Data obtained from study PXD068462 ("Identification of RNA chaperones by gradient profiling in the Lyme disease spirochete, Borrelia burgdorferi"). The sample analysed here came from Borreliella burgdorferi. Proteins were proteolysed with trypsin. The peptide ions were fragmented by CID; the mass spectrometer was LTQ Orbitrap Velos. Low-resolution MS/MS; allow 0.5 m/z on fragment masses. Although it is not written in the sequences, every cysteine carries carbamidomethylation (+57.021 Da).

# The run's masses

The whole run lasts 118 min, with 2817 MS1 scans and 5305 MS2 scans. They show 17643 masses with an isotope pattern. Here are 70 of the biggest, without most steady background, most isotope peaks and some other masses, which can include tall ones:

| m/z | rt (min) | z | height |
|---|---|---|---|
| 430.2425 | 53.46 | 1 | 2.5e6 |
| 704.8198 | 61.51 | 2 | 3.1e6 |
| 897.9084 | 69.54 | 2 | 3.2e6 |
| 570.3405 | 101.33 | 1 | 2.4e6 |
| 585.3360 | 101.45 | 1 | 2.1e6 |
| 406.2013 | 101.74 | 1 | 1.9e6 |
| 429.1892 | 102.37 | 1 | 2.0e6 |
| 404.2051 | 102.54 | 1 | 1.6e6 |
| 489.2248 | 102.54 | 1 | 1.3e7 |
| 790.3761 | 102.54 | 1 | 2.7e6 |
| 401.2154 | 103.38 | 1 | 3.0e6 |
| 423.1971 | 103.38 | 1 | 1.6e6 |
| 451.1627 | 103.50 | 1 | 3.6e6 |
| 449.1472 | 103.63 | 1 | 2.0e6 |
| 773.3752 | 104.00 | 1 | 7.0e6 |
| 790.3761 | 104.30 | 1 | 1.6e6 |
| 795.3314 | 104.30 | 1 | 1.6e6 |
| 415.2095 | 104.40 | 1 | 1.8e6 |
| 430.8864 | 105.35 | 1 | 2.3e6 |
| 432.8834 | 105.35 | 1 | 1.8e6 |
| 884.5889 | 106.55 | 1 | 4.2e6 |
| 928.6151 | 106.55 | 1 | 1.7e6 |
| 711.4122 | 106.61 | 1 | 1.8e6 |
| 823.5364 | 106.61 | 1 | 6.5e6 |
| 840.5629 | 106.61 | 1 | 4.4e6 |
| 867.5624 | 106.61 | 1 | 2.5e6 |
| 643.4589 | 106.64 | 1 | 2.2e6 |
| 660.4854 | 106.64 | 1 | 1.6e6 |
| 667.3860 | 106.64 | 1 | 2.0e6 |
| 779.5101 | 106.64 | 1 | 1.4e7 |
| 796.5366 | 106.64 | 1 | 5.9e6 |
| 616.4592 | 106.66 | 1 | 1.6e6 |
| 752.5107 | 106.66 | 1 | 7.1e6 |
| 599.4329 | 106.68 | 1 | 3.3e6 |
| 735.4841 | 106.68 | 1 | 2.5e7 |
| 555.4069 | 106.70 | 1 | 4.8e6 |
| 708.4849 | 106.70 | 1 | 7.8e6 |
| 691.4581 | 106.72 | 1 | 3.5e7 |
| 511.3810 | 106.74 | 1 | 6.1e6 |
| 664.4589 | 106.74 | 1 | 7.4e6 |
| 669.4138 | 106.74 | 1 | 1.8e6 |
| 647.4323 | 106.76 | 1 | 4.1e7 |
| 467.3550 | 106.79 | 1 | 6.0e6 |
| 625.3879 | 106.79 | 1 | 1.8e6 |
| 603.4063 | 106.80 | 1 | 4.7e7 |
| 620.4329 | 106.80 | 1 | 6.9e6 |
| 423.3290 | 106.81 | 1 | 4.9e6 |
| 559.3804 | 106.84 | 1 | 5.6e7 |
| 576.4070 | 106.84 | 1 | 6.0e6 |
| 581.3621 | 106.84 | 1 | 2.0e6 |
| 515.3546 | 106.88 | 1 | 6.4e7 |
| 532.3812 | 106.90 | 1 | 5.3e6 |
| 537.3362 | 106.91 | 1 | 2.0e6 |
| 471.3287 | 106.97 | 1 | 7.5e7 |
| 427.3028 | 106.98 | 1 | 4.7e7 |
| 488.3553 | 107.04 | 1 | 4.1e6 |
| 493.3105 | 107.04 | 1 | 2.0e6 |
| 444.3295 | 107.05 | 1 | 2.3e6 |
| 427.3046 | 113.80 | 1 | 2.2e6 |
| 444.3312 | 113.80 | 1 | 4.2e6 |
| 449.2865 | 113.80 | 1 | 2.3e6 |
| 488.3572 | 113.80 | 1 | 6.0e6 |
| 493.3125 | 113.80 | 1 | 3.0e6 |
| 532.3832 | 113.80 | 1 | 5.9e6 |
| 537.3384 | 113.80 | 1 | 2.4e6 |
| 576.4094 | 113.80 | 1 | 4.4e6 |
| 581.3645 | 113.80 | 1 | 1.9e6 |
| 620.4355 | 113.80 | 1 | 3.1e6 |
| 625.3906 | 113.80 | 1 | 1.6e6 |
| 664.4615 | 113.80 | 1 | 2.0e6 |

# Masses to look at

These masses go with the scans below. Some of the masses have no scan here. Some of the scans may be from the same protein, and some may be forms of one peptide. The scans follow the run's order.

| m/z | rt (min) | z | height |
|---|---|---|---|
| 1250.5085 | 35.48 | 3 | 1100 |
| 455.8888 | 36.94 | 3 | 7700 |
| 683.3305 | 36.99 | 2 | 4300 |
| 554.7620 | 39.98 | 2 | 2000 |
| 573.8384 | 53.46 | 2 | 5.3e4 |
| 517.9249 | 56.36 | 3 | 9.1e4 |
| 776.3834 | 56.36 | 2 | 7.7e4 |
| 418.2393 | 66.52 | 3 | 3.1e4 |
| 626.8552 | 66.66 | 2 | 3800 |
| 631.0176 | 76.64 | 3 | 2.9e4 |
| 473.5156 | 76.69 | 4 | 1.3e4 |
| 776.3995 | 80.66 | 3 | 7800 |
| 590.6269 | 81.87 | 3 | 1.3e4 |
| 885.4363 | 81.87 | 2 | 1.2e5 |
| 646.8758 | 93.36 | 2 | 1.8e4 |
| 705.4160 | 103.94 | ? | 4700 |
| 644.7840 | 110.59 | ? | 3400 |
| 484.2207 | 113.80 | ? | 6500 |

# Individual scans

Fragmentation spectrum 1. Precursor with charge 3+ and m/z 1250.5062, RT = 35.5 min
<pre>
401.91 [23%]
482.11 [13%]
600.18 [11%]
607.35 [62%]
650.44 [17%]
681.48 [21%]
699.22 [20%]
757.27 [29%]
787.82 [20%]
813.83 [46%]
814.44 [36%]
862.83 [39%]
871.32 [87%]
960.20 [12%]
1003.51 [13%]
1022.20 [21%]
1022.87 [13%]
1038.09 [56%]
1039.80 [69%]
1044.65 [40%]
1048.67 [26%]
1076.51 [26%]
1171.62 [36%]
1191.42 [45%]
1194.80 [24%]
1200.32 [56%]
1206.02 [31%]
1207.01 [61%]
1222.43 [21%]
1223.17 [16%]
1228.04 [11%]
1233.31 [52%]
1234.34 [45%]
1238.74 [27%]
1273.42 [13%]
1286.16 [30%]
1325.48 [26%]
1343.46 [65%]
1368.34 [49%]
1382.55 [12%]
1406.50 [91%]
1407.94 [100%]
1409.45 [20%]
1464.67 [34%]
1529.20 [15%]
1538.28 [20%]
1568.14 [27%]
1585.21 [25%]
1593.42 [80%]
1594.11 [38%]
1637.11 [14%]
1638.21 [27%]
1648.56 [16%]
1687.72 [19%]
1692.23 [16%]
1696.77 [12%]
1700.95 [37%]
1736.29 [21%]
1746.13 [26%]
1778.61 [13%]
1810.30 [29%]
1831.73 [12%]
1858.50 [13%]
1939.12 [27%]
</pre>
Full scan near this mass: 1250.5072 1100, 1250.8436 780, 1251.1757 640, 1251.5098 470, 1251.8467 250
Peaks accounted for:
1409.45,y(12)
607.35,b(11)^2
757.27,b(14)^2 +NAD
814.44,b(15)^2 +N
871.32,b(16)^2 +N
1286.16,b(23)^2
1343.46,b(24)^2 +D
1407.94,b(25)^2 +Q
1464.67,b(26)^2 +N
1529.20,b(27)^2 +E
1593.42,b(28)^2 +E
1637.11,b(29)^2 +S
Best hit: KN(+0.98)PQSKASIEENADNNPEEEDDDDQNEESEQSN
Conf.: 25%
Other contenders: KNPQ(+0.98)SKASIEENADNNPEEEDDDDQNEESEQSN 20%; KNPQSKASIEENADNN(+0.98)PEEEDDDDQNEESEQSN 15%; KNPQSKASIEENADN(+0.98)NPEEEDDDDQNEESEQSN 10%
The fragments leave the site open.
From: 49kb linear plasmid small 12kDa lipoprotein protein (Q44736), if the peptide is right

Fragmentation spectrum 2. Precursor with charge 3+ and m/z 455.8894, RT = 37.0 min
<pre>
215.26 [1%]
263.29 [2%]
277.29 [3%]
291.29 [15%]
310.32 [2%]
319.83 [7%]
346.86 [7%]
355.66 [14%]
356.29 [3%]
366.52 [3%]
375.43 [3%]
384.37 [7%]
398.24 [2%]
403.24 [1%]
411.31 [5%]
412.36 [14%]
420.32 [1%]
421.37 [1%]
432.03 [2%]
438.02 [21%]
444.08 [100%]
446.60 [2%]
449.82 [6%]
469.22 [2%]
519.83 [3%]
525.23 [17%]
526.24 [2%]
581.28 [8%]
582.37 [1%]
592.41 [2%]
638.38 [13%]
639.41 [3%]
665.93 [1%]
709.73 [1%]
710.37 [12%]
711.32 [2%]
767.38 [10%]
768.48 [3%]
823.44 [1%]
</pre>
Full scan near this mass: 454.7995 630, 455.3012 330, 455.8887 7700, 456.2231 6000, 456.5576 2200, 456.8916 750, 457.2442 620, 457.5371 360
Peaks accounted for:
411.31,y(3) +TYK
525.23,y(4) +N
638.38,y(5) +L
319.83,y(5)^2
767.38,y(6) +E
384.37,y(6)^2
581.28,b(5)-H2O
291.29,b(5)-H2O^2
710.37,b(6)-H2O
355.66,b(6)-H2O^2
412.36,b(7)-H2O^2
469.22,b(8)-H2O^2
519.83,b(9)-H2O^2
526.24,y(4) isotope
582.37,b(5)-H2O isotope
639.41,y(5) isotope
768.48,y(6) isotope
Best hit: EKDPEELNTYK
Conf.: 99%
From: Putative outer membrane protein BBA03 (BB_A03, Q44849)

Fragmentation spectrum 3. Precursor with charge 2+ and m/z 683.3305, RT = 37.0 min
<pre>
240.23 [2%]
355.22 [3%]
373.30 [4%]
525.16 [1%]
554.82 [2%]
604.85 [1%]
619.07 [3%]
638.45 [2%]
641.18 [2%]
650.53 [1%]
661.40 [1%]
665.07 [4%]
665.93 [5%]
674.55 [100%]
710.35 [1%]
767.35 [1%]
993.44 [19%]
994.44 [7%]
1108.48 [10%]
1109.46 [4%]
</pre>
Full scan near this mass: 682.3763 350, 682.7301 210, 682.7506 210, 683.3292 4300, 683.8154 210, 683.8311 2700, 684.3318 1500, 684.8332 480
Peaks accounted for:
525.16,y(4)
767.35,y(6) +EL
993.44,y(8) +PE
1108.48,y(9) +D
619.07,y(10)^2 +K
373.30,b(3) +EKD
240.23,b(2)-H2O
355.22,b(3)-H2O
710.35,b(6)-H2O
674.55,precursor-H2O^2
994.44,y(8) isotope
1109.46,y(9) isotope
Best hit: EKDPEELNTYK
Conf.: 99%
From: Putative outer membrane protein BBA03 (BB_A03, Q44849)

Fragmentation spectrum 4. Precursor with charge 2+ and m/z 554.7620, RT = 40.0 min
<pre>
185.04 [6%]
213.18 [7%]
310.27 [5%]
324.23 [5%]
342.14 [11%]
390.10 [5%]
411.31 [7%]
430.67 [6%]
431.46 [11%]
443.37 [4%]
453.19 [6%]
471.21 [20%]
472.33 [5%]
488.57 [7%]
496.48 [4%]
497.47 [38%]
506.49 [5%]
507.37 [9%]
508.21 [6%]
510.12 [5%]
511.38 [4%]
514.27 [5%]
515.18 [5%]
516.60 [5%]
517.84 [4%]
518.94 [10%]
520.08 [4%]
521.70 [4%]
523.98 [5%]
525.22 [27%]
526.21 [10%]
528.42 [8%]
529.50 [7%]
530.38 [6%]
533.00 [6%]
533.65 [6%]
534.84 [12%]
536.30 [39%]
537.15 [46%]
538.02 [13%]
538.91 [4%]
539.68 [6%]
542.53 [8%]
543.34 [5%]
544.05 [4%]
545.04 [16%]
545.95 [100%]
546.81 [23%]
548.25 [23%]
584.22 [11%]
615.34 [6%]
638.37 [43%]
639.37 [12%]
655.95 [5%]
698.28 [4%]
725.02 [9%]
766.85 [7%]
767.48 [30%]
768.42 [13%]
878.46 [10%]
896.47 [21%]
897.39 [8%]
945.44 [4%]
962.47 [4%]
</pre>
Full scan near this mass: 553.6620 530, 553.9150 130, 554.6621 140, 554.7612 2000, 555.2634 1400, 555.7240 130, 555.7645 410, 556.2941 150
Compared with scan 2, the neutral mass is about 257.14 Da lighter. Recurring here: scan 2's y(3), y(4), y(5) and y(6).
Peaks accounted for:
310.27,y(2) +YK
411.31,y(3) +T
525.22,y(4) +N
638.37,y(5) +L
767.48,y(6) +E
896.47,y(7) +E
497.47,y(8)^2 +P
213.18,b(2) +DP
342.14,b(3) +E
471.21,b(4) +E
584.22,b(5) +L
698.28,b(6) +N
962.47,b(8) +TY
878.46,y(7)-H2O
324.23,b(3)-H2O
453.19,b(4)-H2O
945.44,b(8)-NH3
185.04,a(2)
545.95,precursor-H2O^2
472.33,b(4) isotope
526.21,y(4) isotope
639.37,y(5) isotope
768.42,y(6) isotope
897.39,y(7) isotope
Best hit: DPEELNTYK
Conf.: 99%
From: Putative outer membrane protein BBA03 (BB_A03, Q44849)

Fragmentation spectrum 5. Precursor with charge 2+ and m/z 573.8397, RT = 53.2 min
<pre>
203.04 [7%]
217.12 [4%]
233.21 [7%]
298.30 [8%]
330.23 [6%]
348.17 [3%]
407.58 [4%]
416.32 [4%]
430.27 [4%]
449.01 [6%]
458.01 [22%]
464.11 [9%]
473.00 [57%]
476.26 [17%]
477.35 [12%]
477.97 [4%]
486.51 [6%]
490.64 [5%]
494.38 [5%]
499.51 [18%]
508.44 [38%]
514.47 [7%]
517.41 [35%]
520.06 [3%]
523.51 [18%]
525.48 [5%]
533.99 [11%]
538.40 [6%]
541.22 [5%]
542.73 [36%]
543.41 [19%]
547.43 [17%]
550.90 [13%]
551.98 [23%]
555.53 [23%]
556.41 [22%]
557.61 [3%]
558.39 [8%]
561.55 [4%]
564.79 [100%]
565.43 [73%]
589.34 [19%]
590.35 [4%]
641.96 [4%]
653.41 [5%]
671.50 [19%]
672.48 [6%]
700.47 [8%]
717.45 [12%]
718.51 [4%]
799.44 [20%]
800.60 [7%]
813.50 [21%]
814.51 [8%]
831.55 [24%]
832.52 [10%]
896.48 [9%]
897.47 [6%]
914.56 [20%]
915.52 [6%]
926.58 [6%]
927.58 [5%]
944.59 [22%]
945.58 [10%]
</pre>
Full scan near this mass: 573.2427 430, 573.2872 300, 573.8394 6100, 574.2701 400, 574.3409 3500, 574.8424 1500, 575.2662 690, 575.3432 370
Peaks accounted for:
233.21,y(2) +TI
348.17,y(3) +D
476.26,y(4) +K
589.34,y(5) +L
717.45,y(6) +K
831.55,y(7) +N
416.32,y(7)^2
944.59,y(8) +L
473.00,y(8)^2
523.51,y(9)^2 +T
203.04,b(2) +TT
430.27,b(4) +LN
558.39,b(5) +K
671.50,b(6) +L
799.44,b(7) +K
914.56,b(8) +D
458.01,b(8)^2
508.44,b(9)^2 +T
330.23,y(3)-H2O
700.47,y(6)-NH3
813.50,y(7)-H2O
926.58,y(8)-H2O
298.30,b(3)-H2O
541.22,b(5)-NH3
653.41,b(6)-H2O
896.48,b(8)-H2O
564.79,precursor-H2O^2
590.35,y(5) isotope
672.48,b(6) isotope
718.51,y(6) isotope
800.60,b(7) isotope
832.52,y(7) isotope
915.52,b(8) isotope
945.58,y(8) isotope
Best hit: TTLNKLKDTI
Conf.: 99%
From: Putative outer membrane protein BBA03 (BB_A03, Q44849)

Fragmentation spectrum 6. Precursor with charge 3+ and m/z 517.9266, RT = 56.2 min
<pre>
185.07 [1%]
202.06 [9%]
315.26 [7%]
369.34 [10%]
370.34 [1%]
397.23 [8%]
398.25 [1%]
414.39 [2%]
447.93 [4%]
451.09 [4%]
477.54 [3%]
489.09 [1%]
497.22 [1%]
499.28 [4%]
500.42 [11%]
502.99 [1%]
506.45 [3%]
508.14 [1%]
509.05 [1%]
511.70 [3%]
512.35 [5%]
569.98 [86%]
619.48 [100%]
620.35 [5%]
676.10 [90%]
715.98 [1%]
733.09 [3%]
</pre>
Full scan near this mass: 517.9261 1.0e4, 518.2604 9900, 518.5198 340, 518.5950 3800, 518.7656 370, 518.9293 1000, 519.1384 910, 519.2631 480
Peaks accounted for:
447.93,y(7)^2
569.98,y(9)^2 +DE
619.48,y(10)^2 +V
676.10,y(11)^2 +L
451.09,y(11)^3
733.09,y(12)^2 +N
202.06,b(2) +SN
315.26,b(3) +L
414.39,b(4) +V
397.23,b(4)-NH3
398.25,b(4)-NH3 isotope
Best hit: SNLVDEDRIEFSK
Conf.: 99%
From: Putative outer membrane protein BBA03 (BB_A03, Q44849)

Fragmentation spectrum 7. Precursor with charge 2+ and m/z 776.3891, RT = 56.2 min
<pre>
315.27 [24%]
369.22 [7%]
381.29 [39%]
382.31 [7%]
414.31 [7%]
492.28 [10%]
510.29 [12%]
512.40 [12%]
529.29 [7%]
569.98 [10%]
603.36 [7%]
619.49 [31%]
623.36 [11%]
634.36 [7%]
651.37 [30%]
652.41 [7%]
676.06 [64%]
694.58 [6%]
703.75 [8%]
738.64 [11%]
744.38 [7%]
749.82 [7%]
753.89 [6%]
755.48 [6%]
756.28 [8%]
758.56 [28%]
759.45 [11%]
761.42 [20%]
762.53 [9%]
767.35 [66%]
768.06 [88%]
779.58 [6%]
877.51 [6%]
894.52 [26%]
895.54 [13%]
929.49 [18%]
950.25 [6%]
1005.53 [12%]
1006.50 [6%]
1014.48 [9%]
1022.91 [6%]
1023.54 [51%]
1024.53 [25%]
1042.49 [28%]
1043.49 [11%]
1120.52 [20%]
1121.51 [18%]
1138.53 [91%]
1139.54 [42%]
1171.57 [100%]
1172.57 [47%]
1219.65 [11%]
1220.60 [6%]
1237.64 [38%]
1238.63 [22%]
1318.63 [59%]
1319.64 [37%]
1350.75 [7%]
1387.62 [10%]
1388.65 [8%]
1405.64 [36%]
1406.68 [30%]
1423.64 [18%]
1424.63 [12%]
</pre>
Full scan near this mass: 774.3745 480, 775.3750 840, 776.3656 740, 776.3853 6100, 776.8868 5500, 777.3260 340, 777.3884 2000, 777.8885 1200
The same neutral mass as scan 6, at another charge and at about the same time. The peaks in common include that scan's b(3), b(4), y(9)^2, y(10)^2 and y(11)^2.
Peaks accounted for:
381.29,y(3) +FSK
510.29,y(4) +E
623.36,y(5) +I
779.58,y(6) +R
894.52,y(7) +D
1023.54,y(8) +E
1138.53,y(9) +D
569.98,y(9)^2
1237.64,y(10) +V
619.49,y(10)^2
1350.75,y(11) +L
676.06,y(11)^2
315.27,b(3) +SNL
414.31,b(4) +V
529.29,b(5) +D
929.49,b(8) +EDR
1042.49,b(9) +I
1171.57,b(10) +E
1318.63,b(11) +F
1405.64,b(12) +S
492.28,y(4)-H2O
761.42,y(6)-H2O
877.51,y(7)-NH3
1005.53,y(8)-H2O
1120.52,y(9)-H2O
1219.65,y(10)-H2O
755.48,b(7)-H2O
756.28,b(7)-NH3
1387.62,b(12)-H2O
512.40,y(8)^2 or b(5)-NH3
767.35,precursor-H2O^2
382.31,y(3) isotope
762.53,y(6)-H2O isotope
895.54,y(7) isotope
1043.49,b(9) isotope
1139.54,y(9) isotope
1172.57,b(10) isotope
1238.63,y(10) isotope
1319.64,b(11) isotope
1406.68,b(12) isotope
Best hit: SNLVDEDRIEFSK
Conf.: 99%
From: Putative outer membrane protein BBA03 (BB_A03, Q44849)

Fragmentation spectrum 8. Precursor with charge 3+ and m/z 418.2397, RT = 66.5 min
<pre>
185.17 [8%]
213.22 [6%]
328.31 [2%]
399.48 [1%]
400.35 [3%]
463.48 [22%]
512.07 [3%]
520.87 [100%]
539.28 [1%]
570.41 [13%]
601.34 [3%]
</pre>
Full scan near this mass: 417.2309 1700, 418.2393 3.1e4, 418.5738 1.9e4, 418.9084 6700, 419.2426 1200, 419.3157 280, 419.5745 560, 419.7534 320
Peaks accounted for:
601.34,y(5)
463.48,y(8)^2 +PNI
520.87,y(9)^2 +D
570.41,y(10)^2 +V
213.22,b(2) +LV
328.31,b(3) +D
539.28,b(5) +PN
512.07,y(9)-H2O^2
185.17,a(2)
Best hit: LVDPNIGLHFK
Conf.: 99%
From: Putative outer membrane protein BBA03 (BB_A03, Q44849)

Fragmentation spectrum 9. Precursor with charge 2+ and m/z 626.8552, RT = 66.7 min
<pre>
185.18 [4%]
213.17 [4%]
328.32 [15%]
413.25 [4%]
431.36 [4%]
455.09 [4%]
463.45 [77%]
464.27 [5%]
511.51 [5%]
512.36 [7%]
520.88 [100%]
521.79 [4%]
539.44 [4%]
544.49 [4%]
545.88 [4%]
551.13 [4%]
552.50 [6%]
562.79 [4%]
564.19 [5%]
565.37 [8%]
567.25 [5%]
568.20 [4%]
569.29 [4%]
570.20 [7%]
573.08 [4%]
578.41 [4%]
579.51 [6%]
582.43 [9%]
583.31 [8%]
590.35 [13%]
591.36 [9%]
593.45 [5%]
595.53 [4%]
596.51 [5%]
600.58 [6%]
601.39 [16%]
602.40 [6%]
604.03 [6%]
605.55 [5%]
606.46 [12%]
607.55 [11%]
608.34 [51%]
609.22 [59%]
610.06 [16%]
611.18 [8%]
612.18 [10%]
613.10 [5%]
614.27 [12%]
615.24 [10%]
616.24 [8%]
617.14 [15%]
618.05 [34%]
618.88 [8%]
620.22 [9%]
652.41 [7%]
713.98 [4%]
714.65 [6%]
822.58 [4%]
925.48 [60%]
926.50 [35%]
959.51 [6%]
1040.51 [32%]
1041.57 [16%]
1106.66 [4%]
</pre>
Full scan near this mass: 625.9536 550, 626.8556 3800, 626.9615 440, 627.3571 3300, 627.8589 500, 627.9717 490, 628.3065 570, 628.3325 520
Same neutral mass as scan 8, at another charge and at about the same time. Shared peaks include that scan's b(2), b(3), b(5), y(5), y(8)^2 and y(9)^2.
Peaks accounted for:
431.36,y(3) +HFK
544.49,y(4) +L
601.39,y(5) +G
925.48,y(8) +PNI
463.45,y(8)^2
1040.51,y(9) +D
520.88,y(9)^2
213.17,b(2) +LV
328.32,b(3) +D
539.44,b(5) +PN
652.41,b(6) +I
822.58,b(8) +GL
959.51,b(9) +H
1106.66,b(10) +F
413.25,y(3)-H2O
185.18,a(2)
618.05,precursor-H2O^2
602.40,y(5) isotope
926.50,y(8) isotope
1041.57,y(9) isotope
Best hit: LVDPNIGLHFK
Conf.: 99%
From: Putative outer membrane protein BBA03 (BB_A03, Q44849)

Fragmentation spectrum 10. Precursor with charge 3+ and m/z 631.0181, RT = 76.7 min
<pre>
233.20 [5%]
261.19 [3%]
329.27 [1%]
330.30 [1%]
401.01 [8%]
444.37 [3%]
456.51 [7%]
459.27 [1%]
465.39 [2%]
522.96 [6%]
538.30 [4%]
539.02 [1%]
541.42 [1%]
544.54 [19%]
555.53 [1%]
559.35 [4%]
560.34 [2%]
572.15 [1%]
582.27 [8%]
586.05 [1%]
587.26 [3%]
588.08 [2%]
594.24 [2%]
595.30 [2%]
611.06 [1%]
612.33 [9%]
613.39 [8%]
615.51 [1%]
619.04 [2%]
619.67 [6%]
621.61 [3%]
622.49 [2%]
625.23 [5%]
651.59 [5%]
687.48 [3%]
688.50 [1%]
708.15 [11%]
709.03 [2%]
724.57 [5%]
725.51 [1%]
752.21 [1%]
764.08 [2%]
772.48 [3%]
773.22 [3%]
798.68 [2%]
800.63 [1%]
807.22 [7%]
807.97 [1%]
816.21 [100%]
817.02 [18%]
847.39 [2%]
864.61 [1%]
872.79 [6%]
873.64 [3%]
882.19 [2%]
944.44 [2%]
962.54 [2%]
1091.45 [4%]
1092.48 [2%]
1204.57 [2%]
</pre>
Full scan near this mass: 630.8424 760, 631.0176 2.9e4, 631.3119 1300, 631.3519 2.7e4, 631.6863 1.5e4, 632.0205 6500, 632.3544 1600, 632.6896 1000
Peaks accounted for:
444.37,y(4)
559.35,y(5) +D
687.48,y(6) +K
401.01,y(7)^2 +I
465.39,y(8)^2 +E
522.96,y(9)^2 +D
587.26,y(10)^2 +E
651.59,y(11)^2 +K
708.15,y(12)^2 +L
816.21,y(14)^2 +SE
544.54,y(14)^3
261.19,b(2) +FL
962.54,b(8)
1091.45,b(9) +E
724.57,b(12)^2 +IKD
233.20,a(2)
625.23,precursor-H2O^3
560.34,y(5) isotope
688.50,y(6) isotope
1092.48,b(9) isotope
Best hit: FLSELKEDEIKDLLAK
Conf.: 99%
From: Putative outer membrane protein BBA03 (BB_A03, Q44849)

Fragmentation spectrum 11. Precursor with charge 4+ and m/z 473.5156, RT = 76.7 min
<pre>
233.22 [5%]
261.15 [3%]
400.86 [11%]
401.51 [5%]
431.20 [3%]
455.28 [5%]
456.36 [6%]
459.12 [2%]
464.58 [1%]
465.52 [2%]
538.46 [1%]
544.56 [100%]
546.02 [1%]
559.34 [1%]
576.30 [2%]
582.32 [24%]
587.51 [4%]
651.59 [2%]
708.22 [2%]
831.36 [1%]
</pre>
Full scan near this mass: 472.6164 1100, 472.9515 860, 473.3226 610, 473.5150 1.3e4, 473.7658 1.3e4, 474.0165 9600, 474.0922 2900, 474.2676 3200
The same neutral mass as scan 10, in a different charge state and at about the same time. The peaks in common include scan 10's b(2), y(7)^2, y(8)^2, y(10)^2 and y(14)^3.
Peaks accounted for:
400.86,y(7)^2
465.52,y(8)^2 +E
587.51,y(10)^2 +ED
544.56,y(14)^3
261.15,b(2) +FL
456.36,y(8)-H2O^2
233.22,a(2)
582.32,y(15)^3 or b(15)^3
Best hit: FLSELKEDEIKDLLAK
Conf.: 99%
From: Putative outer membrane protein BBA03 (BB_A03, Q44849)

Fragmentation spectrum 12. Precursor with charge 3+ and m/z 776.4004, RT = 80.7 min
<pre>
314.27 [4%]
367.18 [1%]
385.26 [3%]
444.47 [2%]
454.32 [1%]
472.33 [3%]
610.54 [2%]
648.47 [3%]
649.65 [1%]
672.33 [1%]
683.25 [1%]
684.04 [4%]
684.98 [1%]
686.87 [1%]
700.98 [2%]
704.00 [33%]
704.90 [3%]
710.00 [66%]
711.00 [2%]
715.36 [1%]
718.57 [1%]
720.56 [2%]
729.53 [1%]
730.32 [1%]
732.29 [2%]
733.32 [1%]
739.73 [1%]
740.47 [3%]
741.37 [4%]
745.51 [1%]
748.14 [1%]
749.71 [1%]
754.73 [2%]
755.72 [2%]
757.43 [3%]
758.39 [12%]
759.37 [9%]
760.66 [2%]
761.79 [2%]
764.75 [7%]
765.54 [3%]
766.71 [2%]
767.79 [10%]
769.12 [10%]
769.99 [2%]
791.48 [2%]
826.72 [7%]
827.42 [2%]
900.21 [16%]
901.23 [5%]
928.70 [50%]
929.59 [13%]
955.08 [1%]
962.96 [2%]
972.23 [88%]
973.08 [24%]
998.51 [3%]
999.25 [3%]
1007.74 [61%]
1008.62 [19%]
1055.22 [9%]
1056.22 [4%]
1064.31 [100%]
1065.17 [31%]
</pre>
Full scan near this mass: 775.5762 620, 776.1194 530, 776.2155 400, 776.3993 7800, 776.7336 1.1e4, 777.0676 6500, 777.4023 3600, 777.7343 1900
Peaks accounted for:
684.04,y(12)^2
740.47,y(13)^2 +I
826.72,y(15)^2 +DG
900.21,y(16)^2 +F
928.70,y(17)^2 +G
972.23,y(18)^2 +S
1007.74,y(19)^2 +A
1064.31,y(20)^2 +L
710.00,y(20)^3
314.27,b(3) +SIL
385.26,b(4) +A
472.33,b(5) +S
1055.22,y(20)-H2O^2
769.12,y(14)^2 or b(15)^2
Best hit: SILASGFDGIFNQADSKTTLNK
Conf.: 99%
From: Putative outer membrane protein BBA03 (BB_A03, Q44849)

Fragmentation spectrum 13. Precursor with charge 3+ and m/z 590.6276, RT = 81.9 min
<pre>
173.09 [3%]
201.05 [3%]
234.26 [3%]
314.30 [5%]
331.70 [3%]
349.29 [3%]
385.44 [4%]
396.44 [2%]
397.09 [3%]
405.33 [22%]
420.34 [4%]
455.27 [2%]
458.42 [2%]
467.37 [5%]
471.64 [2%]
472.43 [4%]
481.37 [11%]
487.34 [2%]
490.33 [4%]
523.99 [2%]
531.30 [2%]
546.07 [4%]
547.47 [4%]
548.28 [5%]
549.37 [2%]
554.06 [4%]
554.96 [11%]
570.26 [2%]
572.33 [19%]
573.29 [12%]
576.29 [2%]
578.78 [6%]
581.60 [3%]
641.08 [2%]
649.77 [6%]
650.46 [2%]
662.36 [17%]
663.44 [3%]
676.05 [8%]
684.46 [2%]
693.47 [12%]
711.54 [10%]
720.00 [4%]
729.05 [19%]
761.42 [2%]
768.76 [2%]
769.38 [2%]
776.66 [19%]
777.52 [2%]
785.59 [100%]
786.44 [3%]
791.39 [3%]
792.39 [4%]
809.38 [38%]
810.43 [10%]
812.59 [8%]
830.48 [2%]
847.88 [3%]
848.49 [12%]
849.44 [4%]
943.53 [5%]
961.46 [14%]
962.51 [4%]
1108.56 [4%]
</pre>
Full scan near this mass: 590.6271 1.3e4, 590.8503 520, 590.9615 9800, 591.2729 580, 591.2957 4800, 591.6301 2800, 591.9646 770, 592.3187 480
Compared with scan 12, this peptide measures about 557.32 Da lighter. Recurring here: scan 12's b(3). Moved by the same mass, divided by the ion's charge: that scan's y(12)^2 to 405.33 (y(7)^2 here), y(17)^2 to 649.77 (y(12)^2 here), y(18)^2 to 693.47 (y(13)^2 here), y(19)^2 to 729.05 (y(14)^2 here), y(20)^2 to 785.59 (y(15)^2 here).
Peaks accounted for:
234.26,y(2) +SK
349.29,y(3) +D
420.34,y(4) +A
548.28,y(5) +Q
662.36,y(6) +N
331.70,y(6)^2
809.38,y(7) +F
405.33,y(7)^2
490.33,y(9)^2 +GI
649.77,y(12)^2 +GFD
693.47,y(13)^2 +S
729.05,y(14)^2 +A
785.59,y(15)^2 +L
201.05,b(2) +SI
314.30,b(3) +L
848.49,b(9)
961.46,b(10) +I
1108.56,b(11) +F
554.96,b(11)^2
676.05,b(13)^2 +NQ
711.54,b(14)^2 +A
812.59,b(16)^2 +DS
792.39,y(7)-NH3
776.66,y(15)-H2O^2
943.53,b(10)-H2O
173.09,a(2)
481.37,b(10)^2 or y(9)-H2O^2
549.37,y(5) isotope
663.44,y(6) isotope
810.43,y(7) isotope
849.44,b(9) isotope
Best hit: SILASGFDGIFNQADSK
Conf.: 99%
From: Putative outer membrane protein BBA03 (BB_A03, Q44849)

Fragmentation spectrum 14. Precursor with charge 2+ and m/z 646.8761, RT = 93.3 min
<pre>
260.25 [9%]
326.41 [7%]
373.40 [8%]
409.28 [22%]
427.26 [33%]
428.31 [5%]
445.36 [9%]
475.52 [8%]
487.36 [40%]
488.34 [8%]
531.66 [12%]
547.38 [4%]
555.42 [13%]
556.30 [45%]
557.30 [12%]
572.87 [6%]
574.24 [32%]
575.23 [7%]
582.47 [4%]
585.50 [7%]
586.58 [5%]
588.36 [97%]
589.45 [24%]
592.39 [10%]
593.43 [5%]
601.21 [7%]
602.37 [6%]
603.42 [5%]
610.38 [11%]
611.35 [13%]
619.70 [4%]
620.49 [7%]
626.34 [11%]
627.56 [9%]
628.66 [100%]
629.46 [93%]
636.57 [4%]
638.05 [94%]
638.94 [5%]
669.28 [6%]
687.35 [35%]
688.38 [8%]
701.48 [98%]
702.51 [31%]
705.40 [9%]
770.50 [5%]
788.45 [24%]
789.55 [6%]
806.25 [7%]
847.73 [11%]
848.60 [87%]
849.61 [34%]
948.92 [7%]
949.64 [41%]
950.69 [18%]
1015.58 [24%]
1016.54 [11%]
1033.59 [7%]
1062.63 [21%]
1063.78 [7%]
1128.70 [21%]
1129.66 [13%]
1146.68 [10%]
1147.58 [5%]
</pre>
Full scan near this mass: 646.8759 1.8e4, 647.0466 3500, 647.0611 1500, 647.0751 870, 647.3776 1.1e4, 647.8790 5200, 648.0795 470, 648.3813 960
Peaks accounted for:
260.25,y(2) +LK
373.40,y(3) +L
487.36,y(4) +N
588.36,y(5) +T
701.48,y(6) +L
848.60,y(7) +F
949.64,y(8) +T
475.52,y(8)^2
1062.63,y(9) +L
582.47,y(10)^2 +T
445.36,b(4)
592.39,b(5) +F
705.40,b(6) +L
1033.59,b(9) +TNL
1146.68,b(10) +L
427.26,b(4)-H2O
687.35,b(6)-H2O
788.45,b(7)-H2O
1015.58,b(9)-H2O
1128.70,b(10)-H2O
638.05,precursor-H2O^2
428.31,b(4)-H2O isotope
488.34,y(4) isotope
589.45,y(5) isotope
593.43,b(5) isotope
688.38,b(6)-H2O isotope
702.51,y(6) isotope
789.55,b(7)-H2O isotope
849.61,y(7) isotope
950.69,y(8) isotope
1063.78,y(9) isotope
1147.58,b(10) isotope
Best hit: ETLTFLTNLLK
Conf.: 99%
From: Putative outer membrane protein BBA03 (BB_A03, Q44849)

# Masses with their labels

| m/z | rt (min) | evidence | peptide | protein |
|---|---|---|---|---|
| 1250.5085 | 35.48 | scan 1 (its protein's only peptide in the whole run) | KN(+0.98)PQSKASIEENADNNPEEEDDDDQNEESEQSN (only a guess) | 49kb linear plasmid small 12kDa lipoprotein protein (Q44736), if the peptide is right (rests on one peptide) |
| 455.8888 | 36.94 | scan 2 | EKDPEELNTYK | BB_A03 |
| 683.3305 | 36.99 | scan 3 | EKDPEELNTYK | BB_A03 |
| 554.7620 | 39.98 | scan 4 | DPEELNTYK | BB_A03 |
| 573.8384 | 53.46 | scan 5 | TTLNKLKDTI | BB_A03 |
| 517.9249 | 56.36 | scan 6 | SNLVDEDRIEFSK | BB_A03 |
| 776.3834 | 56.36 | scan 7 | SNLVDEDRIEFSK | BB_A03 |
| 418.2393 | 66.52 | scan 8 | LVDPNIGLHFK | BB_A03 |
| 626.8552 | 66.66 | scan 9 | LVDPNIGLHFK | BB_A03 |
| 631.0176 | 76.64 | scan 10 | FLSELKEDEIKDLLAK | BB_A03 |
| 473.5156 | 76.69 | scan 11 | FLSELKEDEIKDLLAK | BB_A03 |
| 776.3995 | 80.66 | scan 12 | SILASGFDGIFNQADSKTTLNK | BB_A03 |
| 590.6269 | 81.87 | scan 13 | SILASGFDGIFNQADSK | BB_A03 |
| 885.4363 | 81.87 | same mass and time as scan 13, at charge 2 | SILASGFDGIFNQADSK | BB_A03 |
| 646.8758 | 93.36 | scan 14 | ETLTFLTNLLK | BB_A03 |
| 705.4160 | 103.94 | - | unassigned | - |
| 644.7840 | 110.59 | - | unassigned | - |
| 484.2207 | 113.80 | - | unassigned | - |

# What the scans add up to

- Scans 2, 3, 4, 5, 6, 7, 8, 9, 10, 11, 12, 13 and 14: 9 peptides of Putative outer membrane protein BBA03 (BB_A03, Q44849). These scans cover residues 38-50, 69-79, 82-92, 108-123 and 132-169 of its 169 residues.